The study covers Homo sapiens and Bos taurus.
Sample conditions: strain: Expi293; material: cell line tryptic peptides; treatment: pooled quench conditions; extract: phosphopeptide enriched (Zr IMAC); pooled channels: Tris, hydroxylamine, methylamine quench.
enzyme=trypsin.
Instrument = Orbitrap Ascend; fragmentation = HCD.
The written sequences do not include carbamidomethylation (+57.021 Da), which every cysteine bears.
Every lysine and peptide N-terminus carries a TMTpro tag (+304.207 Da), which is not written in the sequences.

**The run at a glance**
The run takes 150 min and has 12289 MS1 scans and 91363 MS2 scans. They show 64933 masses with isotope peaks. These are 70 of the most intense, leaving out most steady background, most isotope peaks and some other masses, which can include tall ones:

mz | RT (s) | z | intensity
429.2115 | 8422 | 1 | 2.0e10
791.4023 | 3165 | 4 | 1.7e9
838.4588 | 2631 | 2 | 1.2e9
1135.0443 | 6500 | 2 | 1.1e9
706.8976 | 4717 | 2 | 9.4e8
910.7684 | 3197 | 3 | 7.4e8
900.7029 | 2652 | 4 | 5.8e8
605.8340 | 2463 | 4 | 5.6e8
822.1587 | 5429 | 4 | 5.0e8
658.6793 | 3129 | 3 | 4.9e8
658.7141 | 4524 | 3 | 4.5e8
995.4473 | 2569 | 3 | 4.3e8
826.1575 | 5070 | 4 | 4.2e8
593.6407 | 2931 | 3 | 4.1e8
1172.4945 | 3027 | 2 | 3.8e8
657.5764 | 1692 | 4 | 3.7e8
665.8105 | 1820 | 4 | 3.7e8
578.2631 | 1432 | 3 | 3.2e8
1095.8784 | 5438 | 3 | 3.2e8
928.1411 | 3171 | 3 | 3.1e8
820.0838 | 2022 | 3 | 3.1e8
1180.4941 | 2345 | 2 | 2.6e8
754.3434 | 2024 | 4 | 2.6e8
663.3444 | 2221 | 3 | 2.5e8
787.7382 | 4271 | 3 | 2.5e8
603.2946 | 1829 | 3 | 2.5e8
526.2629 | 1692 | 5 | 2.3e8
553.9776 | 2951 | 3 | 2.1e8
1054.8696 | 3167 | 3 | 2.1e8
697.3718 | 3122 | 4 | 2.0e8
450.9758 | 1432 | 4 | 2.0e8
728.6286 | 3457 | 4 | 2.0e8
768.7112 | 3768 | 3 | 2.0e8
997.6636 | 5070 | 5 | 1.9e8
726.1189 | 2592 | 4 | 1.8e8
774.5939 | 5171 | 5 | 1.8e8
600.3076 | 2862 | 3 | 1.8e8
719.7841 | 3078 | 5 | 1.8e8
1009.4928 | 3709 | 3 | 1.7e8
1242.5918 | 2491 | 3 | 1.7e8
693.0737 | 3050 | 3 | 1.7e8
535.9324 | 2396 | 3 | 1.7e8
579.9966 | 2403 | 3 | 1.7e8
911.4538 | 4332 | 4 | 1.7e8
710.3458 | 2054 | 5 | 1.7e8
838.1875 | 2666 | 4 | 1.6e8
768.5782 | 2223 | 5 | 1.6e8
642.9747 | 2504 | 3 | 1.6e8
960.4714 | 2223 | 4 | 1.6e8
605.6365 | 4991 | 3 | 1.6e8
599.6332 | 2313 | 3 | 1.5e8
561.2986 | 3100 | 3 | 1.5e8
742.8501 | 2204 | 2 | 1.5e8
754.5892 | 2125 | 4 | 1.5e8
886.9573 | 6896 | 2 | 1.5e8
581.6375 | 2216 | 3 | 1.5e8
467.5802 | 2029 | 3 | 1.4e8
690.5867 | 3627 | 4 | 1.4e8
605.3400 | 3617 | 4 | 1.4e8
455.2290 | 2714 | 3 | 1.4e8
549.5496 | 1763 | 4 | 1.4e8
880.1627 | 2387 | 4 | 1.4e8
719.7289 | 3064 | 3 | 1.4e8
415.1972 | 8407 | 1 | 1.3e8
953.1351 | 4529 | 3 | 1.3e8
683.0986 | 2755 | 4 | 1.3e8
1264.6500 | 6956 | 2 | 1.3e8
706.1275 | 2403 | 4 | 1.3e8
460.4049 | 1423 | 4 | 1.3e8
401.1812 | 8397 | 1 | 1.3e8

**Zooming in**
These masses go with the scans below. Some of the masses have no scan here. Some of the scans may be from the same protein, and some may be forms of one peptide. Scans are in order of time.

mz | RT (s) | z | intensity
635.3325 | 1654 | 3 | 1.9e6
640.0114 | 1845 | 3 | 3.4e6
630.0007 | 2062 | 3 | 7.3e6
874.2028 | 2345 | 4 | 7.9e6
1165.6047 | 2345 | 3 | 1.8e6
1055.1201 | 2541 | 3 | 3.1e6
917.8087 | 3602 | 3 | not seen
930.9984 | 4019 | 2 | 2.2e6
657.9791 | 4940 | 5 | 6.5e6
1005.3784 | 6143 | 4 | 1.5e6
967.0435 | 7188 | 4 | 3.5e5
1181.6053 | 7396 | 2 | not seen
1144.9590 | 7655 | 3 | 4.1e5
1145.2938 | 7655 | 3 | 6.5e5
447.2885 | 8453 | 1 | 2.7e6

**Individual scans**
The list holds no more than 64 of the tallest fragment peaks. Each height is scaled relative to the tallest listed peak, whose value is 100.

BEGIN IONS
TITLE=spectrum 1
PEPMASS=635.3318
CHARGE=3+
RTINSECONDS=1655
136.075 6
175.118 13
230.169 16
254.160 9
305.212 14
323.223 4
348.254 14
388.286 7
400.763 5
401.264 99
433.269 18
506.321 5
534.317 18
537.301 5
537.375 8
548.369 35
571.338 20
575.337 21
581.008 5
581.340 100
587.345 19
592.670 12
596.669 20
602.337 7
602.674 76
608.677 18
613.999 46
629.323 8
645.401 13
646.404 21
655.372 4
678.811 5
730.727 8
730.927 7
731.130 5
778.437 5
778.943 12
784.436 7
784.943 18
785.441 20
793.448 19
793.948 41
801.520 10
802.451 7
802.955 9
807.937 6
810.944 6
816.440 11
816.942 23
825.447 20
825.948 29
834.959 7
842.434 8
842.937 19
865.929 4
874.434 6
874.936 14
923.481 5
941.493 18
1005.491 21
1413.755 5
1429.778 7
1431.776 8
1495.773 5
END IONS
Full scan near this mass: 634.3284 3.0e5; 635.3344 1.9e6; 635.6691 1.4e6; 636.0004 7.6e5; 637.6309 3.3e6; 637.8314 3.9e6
Candidate peptides:
1. QTPM(ox)ASS(ph)PRPK	fairly high, 85%
2. QTPM(ox)AS(ph)SPRPK	very low, 5%
The fragments leave the site open.
Fragment assignments (first sequence): [(305.212, "whole tag"), (401.264, "y4++"), (433.269, "b1+"), (506.321, "a2+"), (534.317, "b2+"), (548.369, "y2+"), (602.674, "precursor-H3PO4+++"), (613.999, "precursor-CH4SO+++"), (629.323, "precursor-H2O+++"), (678.811, "b9++"), (785.441, "b5-CH4SO+"), (801.520, "y4+"), (1005.491, "b7-H3PO4+")]

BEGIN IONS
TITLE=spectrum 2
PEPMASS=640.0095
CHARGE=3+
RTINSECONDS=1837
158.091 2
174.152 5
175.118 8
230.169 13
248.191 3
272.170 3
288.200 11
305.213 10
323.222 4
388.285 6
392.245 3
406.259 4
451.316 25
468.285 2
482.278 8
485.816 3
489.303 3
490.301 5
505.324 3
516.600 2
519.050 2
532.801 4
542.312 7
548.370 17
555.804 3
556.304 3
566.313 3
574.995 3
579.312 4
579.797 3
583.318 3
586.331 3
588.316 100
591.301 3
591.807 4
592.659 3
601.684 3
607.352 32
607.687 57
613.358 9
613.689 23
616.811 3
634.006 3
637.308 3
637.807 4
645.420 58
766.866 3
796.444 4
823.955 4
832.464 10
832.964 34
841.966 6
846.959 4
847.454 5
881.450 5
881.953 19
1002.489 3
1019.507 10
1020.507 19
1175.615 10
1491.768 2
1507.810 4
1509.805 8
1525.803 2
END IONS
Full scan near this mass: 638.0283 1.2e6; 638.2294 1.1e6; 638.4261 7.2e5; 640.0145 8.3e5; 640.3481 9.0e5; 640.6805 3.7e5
Candidate peptides:
1. TVNSTRET(ph)PPK	high, 98%
Fragment assignments: [(305.213, "whole tag"), (406.259, "b1+"), (451.316, "y1+"), (482.278, "b6++"), (505.324, "b2+"), (548.370, "y2+"), (588.316, "b8-H3PO4++"), (607.352, "precursor-H3PO4+++"), (607.687, "precursor-H3PO4+++ isotope"), (634.006, "precursor-H2O+++"), (637.308, "b8++"), (637.807, "b8++ isotope"), (645.420, "y3+"), (1175.615, "b8-H3PO4+")]

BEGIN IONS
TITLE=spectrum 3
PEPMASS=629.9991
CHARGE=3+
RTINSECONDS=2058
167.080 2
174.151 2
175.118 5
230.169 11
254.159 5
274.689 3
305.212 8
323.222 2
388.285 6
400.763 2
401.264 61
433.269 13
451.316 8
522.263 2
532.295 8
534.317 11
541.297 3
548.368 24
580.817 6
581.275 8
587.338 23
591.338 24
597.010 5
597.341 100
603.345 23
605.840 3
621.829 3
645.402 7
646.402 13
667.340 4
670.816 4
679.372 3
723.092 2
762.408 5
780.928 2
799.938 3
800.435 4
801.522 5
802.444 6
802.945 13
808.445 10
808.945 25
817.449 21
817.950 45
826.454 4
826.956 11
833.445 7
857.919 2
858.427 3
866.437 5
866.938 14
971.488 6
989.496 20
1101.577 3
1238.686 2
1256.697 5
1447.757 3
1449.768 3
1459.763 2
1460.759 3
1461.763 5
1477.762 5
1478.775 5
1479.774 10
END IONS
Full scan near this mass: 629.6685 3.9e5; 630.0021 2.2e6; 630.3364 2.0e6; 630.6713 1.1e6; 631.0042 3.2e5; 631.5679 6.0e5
Compared with scan 1, the neutral mass is about 16.00 Da lighter. The peaks in common include that scan's b1+, b2+, y2+, y4+ and y4++. Shifted by that mass, divided by the ion's charge: scan 1's b9++ to 670.816.
Candidate peptides:
1. QTPMASS(ph)PRPK	fairly high, 95%
Fragment assignments: [(254.159, "internal PR"), (274.689, "y2++"), (305.212, "whole tag"), (401.264, "y4++"), (433.269, "b1+"), (451.316, "y1+"), (534.317, "b2+"), (548.368, "y2+"), (597.341, "precursor-H3PO4+++"), (621.829, "b9-H3PO4++"), (670.816, "b9++"), (679.372, "y10-H3PO4++"), (762.408, "b4+"), (801.522, "y4+"), (833.445, "b5+"), (989.496, "b7-H3PO4+"), (1256.697, "y9-H3PO4+")]

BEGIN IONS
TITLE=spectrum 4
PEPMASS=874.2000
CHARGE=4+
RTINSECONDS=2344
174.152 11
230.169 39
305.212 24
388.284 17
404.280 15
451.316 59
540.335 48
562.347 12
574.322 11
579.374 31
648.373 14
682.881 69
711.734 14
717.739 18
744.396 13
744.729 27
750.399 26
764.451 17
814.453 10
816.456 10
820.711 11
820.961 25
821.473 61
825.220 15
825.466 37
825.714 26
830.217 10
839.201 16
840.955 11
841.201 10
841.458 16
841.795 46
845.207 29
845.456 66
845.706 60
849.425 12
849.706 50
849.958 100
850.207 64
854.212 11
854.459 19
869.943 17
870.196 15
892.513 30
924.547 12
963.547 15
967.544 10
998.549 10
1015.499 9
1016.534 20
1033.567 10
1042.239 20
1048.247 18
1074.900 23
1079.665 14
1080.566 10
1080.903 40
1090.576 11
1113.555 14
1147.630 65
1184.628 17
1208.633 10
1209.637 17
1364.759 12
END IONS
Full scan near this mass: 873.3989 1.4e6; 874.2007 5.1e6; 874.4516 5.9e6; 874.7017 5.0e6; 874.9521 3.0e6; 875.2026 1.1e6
Candidate peptides:
1. VKQDSES(ph)PKSTS(ph)PSAAGGQQK	medium, 80%
2. VKQDSES(ph)PKS(ph)TSPSAAGGQQK	very low, 15%
The fragments leave the site open.
Fragment assignments (first sequence): [(305.212, "whole tag"), (404.280, "b1+"), (451.316, "y1+"), (540.335, "b4++"), (562.347, "y2-NH3+"), (574.322, "y9++"), (579.374, "y2+"), (648.373, "b6++"), (682.881, "b7-H3PO4++"), (764.451, "y4+"), (821.473, "y5+"), (849.706, "precursor-H3PO4++++"), (849.958, "precursor-H3PO4++++ isotope"), (850.207, "precursor-H3PO4++++ 2nd isotope"), (869.943, "precursor-NH3++++"), (870.196, "precursor-NH3++++ isotope"), (892.513, "y6+"), (963.547, "y7+"), (967.544, "y14-H3PO4++"), (1016.534, "y14++"), (1079.665, "b4+"), (1090.576, "b11++"), (1147.630, "y9+"), (1364.759, "b7-H3PO4+")]

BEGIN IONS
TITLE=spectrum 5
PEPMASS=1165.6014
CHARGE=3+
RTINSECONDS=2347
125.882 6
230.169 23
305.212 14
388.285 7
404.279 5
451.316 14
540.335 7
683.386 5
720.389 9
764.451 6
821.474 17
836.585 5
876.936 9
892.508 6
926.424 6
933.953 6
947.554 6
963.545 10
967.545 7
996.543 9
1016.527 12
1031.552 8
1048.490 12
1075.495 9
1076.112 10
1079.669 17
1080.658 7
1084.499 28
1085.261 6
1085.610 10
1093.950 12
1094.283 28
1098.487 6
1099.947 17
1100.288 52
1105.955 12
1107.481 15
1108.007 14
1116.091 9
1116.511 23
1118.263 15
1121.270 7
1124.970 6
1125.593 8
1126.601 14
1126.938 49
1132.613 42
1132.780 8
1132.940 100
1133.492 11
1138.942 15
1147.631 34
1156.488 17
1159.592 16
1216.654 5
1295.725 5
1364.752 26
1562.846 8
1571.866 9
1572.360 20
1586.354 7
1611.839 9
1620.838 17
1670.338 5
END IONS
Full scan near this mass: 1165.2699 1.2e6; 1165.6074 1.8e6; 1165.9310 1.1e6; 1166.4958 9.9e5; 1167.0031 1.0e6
Candidate peptides:
1. VKQDSES(ph)PKSTS(ph)PSAAGGQQK with an M+1 precursor	fairly high, 90%
Fragment assignments: [(305.212, "whole tag"), (404.279, "b1+"), (451.316, "y1+"), (540.335, "b4++"), (764.451, "y4+"), (821.474, "y5+"), (836.585, "b2+"), (892.508, "y6+"), (947.554, "b9-H3PO4++"), (963.545, "y7+"), (967.545, "y14-H3PO4++"), (996.543, "b9++"), (1016.527, "y14++"), (1031.552, "b10-NH3++"), (1079.669, "b4+"), (1132.613, "precursor-H3PO4+++"), (1132.940, "precursor-H3PO4+++ isotope"), (1147.631, "y9+"), (1159.592, "precursor-NH3+++"), (1216.654, "y10-H3PO4+"), (1295.725, "b6+"), (1364.752, "b7-H3PO4+")]

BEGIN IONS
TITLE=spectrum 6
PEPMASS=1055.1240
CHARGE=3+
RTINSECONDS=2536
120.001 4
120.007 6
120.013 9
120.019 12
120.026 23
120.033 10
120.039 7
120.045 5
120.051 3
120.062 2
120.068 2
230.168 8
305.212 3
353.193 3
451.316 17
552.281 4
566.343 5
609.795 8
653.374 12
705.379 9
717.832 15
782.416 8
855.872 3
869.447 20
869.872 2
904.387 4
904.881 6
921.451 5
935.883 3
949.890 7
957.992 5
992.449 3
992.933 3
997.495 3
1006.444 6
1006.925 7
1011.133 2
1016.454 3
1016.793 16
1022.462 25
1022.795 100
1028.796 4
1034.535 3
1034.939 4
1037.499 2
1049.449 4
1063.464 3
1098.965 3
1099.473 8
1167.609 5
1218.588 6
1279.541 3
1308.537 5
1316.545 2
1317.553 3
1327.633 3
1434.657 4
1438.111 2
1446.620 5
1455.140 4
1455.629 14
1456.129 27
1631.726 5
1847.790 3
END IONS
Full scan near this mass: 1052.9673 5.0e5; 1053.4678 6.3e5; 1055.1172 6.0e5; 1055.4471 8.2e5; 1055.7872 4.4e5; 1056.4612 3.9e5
Candidate peptides:
1. ERDSELS(ph)DTDSGCCLGQSESDK	high, 99%
Fragment assignments: [(305.212, "whole tag"), (353.193, "b3++"), (451.316, "y1+"), (552.281, "b7-H3PO4++"), (566.343, "y2+"), (609.795, "b8-H3PO4++"), (653.374, "y3+"), (705.379, "b3+"), (717.832, "b10-H3PO4++"), (782.416, "y4+"), (869.447, "y5+"), (869.872, "b13-H3PO4++"), (921.451, "b5+"), (949.890, "b14-H3PO4++"), (997.495, "y6+"), (1022.462, "precursor-H3PO4+++"), (1034.535, "b6+"), (1034.939, "b16-H3PO4++"), (1037.499, "y7-NH3+"), (1049.449, "precursor-NH3+++"), (1098.965, "b17-H3PO4++"), (1099.473, "b17-H3PO4++ isotope"), (1167.609, "y8+"), (1218.588, "b8-H3PO4+"), (1327.633, "y9+"), (1434.657, "b10-H3PO4+"), (1631.726, "y12+"), (1847.790, "y14+")]

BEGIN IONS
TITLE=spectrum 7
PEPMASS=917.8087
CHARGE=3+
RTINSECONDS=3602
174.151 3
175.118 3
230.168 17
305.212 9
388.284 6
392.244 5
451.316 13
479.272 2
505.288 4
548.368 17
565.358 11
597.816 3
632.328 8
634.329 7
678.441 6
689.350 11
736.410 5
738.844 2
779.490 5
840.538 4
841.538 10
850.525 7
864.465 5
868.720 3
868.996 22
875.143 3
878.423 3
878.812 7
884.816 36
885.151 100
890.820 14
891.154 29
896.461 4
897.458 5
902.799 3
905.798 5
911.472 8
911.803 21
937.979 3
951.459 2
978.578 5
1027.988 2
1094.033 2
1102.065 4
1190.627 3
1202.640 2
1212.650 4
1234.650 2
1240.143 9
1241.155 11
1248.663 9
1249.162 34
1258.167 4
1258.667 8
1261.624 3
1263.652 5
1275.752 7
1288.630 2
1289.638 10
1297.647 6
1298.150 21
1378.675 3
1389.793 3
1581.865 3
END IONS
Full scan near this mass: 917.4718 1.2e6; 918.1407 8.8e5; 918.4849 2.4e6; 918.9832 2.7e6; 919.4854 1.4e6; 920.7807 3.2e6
Candidate peptides:
1. SSSGLQSSRS(ph)NPSIQATLNK with an M+1 precursor	medium, 80%
2. SSSGLQS(ph)SRSNPSIQATLNK with an M+1 precursor	very low, 10%
3. SSSGLQSS(ph)RSNPSIQATLNK with an M+1 precursor	very low, 10%
The fragments leave the site open.
Fragment assignments (first sequence): [(305.212, "whole tag"), (392.244, "b1+"), (451.316, "y1+"), (479.272, "b2+"), (565.358, "y2+"), (597.816, "b9++"), (632.328, "b10-H3PO4++"), (678.441, "y3+"), (689.350, "b11-H3PO4++"), (736.410, "b5+"), (779.490, "y4+"), (850.525, "y5+"), (864.465, "b6+"), (884.816, "precursor-H3PO4+++"), (885.151, "precursor-H3PO4+++ isotope"), (911.472, "precursor-H2O+++"), (911.803, "precursor-NH3+++"), (978.578, "y6+"), (1027.988, "b17-H2O++"), (1263.652, "b10-H3PO4+"), (1275.752, "y9+"), (1389.793, "y10+")]

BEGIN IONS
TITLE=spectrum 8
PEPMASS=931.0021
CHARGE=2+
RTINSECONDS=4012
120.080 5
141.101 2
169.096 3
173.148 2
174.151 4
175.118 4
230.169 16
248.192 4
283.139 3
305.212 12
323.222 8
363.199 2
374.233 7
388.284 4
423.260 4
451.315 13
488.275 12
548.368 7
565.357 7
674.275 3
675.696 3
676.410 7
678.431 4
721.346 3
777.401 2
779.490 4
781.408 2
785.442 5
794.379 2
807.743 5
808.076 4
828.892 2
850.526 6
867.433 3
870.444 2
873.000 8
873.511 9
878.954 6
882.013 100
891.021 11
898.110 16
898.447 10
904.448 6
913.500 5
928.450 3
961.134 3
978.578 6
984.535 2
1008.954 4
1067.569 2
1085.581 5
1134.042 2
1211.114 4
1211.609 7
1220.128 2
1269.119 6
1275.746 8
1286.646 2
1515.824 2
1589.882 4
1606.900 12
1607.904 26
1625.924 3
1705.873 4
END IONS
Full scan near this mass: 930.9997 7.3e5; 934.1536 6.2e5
Candidate peptides:
1. S(ph)NPSIQATLNK	high, 99%
Fragment assignments: [(305.212, "whole tag"), (451.315, "y1+"), (488.275, "b2-H3PO4+"), (565.357, "y2+"), (779.490, "y4+"), (785.442, "b5-H3PO4+"), (850.526, "y5+"), (882.013, "precursor-H3PO4++"), (913.500, "b6-H3PO4+"), (978.578, "y6+"), (984.535, "b7-H3PO4+"), (1085.581, "b8-H3PO4+"), (1275.746, "y9+")]

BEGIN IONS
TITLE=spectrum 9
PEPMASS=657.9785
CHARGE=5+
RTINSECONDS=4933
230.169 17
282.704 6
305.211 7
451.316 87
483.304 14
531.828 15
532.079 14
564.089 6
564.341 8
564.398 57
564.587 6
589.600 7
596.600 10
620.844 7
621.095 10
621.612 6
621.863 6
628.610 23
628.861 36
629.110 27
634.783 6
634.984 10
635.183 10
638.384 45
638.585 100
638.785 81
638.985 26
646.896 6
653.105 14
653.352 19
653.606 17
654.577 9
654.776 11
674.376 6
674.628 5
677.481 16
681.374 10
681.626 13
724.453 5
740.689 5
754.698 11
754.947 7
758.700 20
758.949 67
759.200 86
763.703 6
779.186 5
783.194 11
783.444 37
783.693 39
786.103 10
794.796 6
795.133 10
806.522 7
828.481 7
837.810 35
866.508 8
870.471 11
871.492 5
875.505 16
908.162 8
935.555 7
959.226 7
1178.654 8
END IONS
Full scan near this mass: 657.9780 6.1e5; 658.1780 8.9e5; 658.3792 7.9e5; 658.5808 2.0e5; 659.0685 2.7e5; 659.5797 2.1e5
Candidate peptides:
1. NLGTHLSRVRSLDLDDWPVELIK with an M+1 precursor	low, 45%
2. N(deam)LGTHLSRVRSLDLDDWPVELIK	very low, 5%
Deamidation and a 13C precursor both add about 1 Da.
Fragment assignments (first sequence): [(282.704, "y2++"), (305.211, "whole tag"), (451.316, "y1+"), (564.398, "y2+"), (677.481, "y3+"), (806.522, "y4+")]

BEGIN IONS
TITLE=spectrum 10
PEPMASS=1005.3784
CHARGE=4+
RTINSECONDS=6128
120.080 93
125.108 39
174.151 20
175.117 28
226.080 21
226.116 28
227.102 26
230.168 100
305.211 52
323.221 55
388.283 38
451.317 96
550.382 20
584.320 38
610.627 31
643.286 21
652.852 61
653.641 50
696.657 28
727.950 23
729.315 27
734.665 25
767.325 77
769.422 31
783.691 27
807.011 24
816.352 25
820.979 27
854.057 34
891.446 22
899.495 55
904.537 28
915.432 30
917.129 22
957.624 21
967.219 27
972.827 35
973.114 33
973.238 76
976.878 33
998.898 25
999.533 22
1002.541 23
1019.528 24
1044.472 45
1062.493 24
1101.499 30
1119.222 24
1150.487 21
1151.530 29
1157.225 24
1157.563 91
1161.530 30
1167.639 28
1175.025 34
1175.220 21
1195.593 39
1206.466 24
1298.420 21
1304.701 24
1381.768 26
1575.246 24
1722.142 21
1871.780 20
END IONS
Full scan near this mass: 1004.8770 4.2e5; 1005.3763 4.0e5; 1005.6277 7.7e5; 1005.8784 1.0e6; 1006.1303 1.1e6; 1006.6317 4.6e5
Candidate peptides: no reliable match

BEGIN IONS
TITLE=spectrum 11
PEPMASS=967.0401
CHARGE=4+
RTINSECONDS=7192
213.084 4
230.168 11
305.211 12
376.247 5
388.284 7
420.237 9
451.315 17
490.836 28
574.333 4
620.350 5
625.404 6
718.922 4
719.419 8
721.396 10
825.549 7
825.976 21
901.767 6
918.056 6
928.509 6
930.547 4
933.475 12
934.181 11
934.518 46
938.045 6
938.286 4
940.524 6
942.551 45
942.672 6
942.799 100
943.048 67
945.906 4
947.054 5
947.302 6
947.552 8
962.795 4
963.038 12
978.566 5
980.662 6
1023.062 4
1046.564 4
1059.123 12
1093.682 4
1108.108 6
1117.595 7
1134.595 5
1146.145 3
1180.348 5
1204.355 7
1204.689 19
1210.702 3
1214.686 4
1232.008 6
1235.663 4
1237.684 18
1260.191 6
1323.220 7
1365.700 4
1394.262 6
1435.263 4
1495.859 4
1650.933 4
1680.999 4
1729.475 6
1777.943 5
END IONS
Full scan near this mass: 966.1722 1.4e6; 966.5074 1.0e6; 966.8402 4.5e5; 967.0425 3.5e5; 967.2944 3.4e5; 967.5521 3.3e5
Candidate peptides:
1. DSITPDIATKPGQPLFLDSIS(ph)PKK	fairly high, 95%
2. DSITPDIATKPGQPLFLDS(ph)ISPKK	very low, 5%
The fragments leave the site open.
Fragment assignments (first sequence): [(305.211, "whole tag"), (420.237, "b1+"), (451.315, "y1+"), (490.836, "y3++"), (574.333, "y4++"), (620.350, "b3+"), (625.404, "y6-H3PO4++"), (721.396, "b4+"), (825.976, "b10++"), (918.056, "y11-H3PO4++"), (930.547, "internal PDIATK"), (933.475, "b6+"), (942.551, "precursor-H3PO4++++"), (942.799, "precursor-H3PO4++++ isotope"), (943.048, "precursor-H3PO4++++ 2nd isotope"), (980.662, "y3+"), (1046.564, "b7+"), (1059.123, "y14-H3PO4++"), (1108.108, "y14++"), (1117.595, "b8+"), (1394.262, "b21-H3PO4++"), (1650.933, "b10+")]

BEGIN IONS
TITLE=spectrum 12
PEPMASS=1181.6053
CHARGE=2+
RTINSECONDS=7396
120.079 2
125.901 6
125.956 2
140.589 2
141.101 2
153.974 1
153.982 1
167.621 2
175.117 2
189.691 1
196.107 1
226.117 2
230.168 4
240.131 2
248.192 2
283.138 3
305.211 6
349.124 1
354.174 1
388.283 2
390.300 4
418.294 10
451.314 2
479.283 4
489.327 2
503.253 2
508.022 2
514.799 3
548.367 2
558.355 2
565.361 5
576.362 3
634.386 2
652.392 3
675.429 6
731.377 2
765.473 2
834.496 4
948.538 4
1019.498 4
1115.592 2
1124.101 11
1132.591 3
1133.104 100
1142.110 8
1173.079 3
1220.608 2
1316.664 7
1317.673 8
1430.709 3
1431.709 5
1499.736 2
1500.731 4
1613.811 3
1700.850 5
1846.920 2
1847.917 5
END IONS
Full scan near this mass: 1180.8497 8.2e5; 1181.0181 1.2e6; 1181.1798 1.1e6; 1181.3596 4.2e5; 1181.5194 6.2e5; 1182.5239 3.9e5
Candidate peptides:
1. LFSLS(ph)NPSLSTTNLSGPSR	fairly high, 90%
Fragment assignments: [(120.079, "Imm-F"), (175.117, "y1+"), (305.211, "whole tag"), (390.300, "a1+"), (418.294, "b1+"), (503.253, "y5+"), (565.361, "b2+"), (634.386, "b3-H2O+"), (652.392, "b3+"), (765.473, "b4+"), (834.496, "b5-H3PO4+"), (948.538, "b6-H3PO4+"), (1019.498, "y10+"), (1132.591, "y11+"), (1173.079, "precursor-NH3++"), (1316.664, "y13+"), (1317.673, "y13+ isotope"), (1430.709, "b10+"), (1499.736, "y15-H3PO4+"), (1846.920, "y18-H3PO4+")]

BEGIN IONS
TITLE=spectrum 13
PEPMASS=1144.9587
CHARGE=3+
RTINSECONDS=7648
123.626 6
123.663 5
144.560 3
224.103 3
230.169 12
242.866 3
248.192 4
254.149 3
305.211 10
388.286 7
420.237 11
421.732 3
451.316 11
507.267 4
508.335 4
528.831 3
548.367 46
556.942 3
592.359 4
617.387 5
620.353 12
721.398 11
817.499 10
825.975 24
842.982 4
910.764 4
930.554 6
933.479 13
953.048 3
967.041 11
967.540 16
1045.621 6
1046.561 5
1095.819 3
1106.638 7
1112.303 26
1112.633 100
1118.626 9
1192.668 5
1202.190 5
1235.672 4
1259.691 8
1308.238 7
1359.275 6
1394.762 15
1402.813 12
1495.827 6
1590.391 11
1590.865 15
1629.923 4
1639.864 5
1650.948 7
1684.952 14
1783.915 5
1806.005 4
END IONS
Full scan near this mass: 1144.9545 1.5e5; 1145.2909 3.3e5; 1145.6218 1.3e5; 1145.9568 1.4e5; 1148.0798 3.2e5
Relative to scan 11, the neutral mass is about 432.28 Da lighter. Shared peaks include that scan's b1+, b3+, b4+, b6+, b7+, b10+, b10++ and y1+.
Candidate peptides:
1. DSITPDIATKPGQPLFLDSIS(ph)PK	fairly high, 95%
Fragment assignments: [(305.211, "whole tag"), (420.237, "b1+"), (451.316, "y1+"), (507.267, "b2+"), (548.367, "y2+"), (592.359, "a3+"), (617.387, "y3-H3PO4+"), (620.353, "b3+"), (721.398, "b4+"), (817.499, "y5-H3PO4+"), (825.975, "b10++"), (842.982, "y13-H3PO4++"), (930.554, "internal PDIATK"), (933.479, "b6+"), (967.041, "b13++"), (967.540, "b13++ isotope"), (1045.621, "y7-H3PO4+"), (1046.561, "b7+"), (1112.303, "precursor-H3PO4+++"), (1112.633, "precursor-H3PO4+++ isotope"), (1192.668, "y8-H3PO4+"), (1202.190, "b17++"), (1259.691, "b18++"), (1402.813, "y10-H3PO4+"), (1650.948, "b10+"), (1684.952, "y13-H3PO4+")]

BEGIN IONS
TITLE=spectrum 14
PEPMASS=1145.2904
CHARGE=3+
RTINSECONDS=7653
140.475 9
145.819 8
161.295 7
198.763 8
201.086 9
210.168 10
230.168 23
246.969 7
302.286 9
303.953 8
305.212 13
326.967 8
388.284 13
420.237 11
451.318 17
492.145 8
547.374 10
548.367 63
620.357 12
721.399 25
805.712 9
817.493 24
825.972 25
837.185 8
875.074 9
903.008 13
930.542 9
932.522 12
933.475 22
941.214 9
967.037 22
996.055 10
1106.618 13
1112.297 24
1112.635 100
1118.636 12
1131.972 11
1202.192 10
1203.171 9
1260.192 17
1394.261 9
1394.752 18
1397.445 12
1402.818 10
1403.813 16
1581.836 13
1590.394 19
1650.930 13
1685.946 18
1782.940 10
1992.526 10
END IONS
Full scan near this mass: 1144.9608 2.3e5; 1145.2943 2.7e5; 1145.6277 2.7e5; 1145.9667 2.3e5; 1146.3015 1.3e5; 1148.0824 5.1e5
Candidate peptides:
1. DSITPDIATKPGQPLFLDSIS(ph)PK with an M+1 precursor	medium, 75%
2. DSITPDIATKPGQPLFLDS(ph)ISPK with an M+1 precursor	very low, 10%
The fragments leave the site open.
Fragment assignments (first sequence): [(305.212, "whole tag"), (420.237, "b1+"), (451.318, "y1+"), (548.367, "y2+"), (620.357, "b3+"), (721.399, "b4+"), (817.493, "y5-H3PO4+"), (825.972, "b10++"), (903.008, "b12++"), (932.522, "y6-H3PO4+"), (933.475, "b6+"), (967.037, "b13++"), (1112.297, "precursor-H3PO4+++"), (1112.635, "precursor-H3PO4+++ isotope"), (1202.192, "b17++"), (1394.261, "b21-H3PO4++"), (1394.752, "b21-H3PO4++ isotope"), (1402.818, "y10-H3PO4+"), (1403.813, "y10-H3PO4+ isotope"), (1650.930, "b10+"), (1782.940, "y13+")]

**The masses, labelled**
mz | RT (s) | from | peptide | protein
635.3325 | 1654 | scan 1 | QTPM(ox)ASS(ph)PRPK (site uncertain) | HP1BP3
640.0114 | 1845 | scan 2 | TVNSTRET(ph)PPK | HP1BP3
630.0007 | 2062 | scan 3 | QTPMASS(ph)PRPK | HP1BP3
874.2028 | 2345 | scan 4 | VKQDSES(ph)PKSTS(ph)PSAAGGQQK (site uncertain) | ZNF800
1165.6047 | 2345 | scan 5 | VKQDSES(ph)PKSTS(ph)PSAAGGQQK with an M+1 precursor | ZNF800
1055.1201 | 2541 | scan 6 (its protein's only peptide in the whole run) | ERDSELS(ph)DTDSGCCLGQSESDK | UHRF1 (rests on one peptide)
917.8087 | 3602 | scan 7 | SSSGLQSSRS(ph)NPSIQATLNK with an M+1 precursor (site uncertain) | CRTC3
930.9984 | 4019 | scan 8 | S(ph)NPSIQATLNK | CRTC3
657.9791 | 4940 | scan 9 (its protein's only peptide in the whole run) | NLGTHLSRVRSLDLDDWPVELIK with an M+1 precursor (only a guess) | AGAP1, if the peptide is right (rests on one peptide)
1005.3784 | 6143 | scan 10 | unknown | -
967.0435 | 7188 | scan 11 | DSITPDIATKPGQPLFLDSIS(ph)PKK (site uncertain) | ZNF800
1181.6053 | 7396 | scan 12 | LFSLS(ph)NPSLSTTNLSGPSR | CRTC3
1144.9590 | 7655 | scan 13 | DSITPDIATKPGQPLFLDSIS(ph)PK | ZNF800
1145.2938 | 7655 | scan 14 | DSITPDIATKPGQPLFLDSIS(ph)PK with an M+1 precursor (site uncertain) | ZNF800
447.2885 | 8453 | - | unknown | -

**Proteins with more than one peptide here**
- Scans 1, 2 and 3: 2 peptides of Heterochromatin protein 1-binding protein 3 (HP1BP3, Q5SSJ5). These scans cover residues 44-54 and 150-160 of its 553 residues.
- Scans 4, 5, 11, 13 and 14: 3 peptides of Zinc finger protein 800 (ZNF800, Q2TB10). These scans cover residues 316-339 and 451-471 of its 664 residues.
- Scans 7, 8 and 12: 3 peptides of CREB-regulated transcription coactivator 3 (CRTC3, Q6UUV7). These scans cover residues 320-339 and 366-384 of its 619 residues.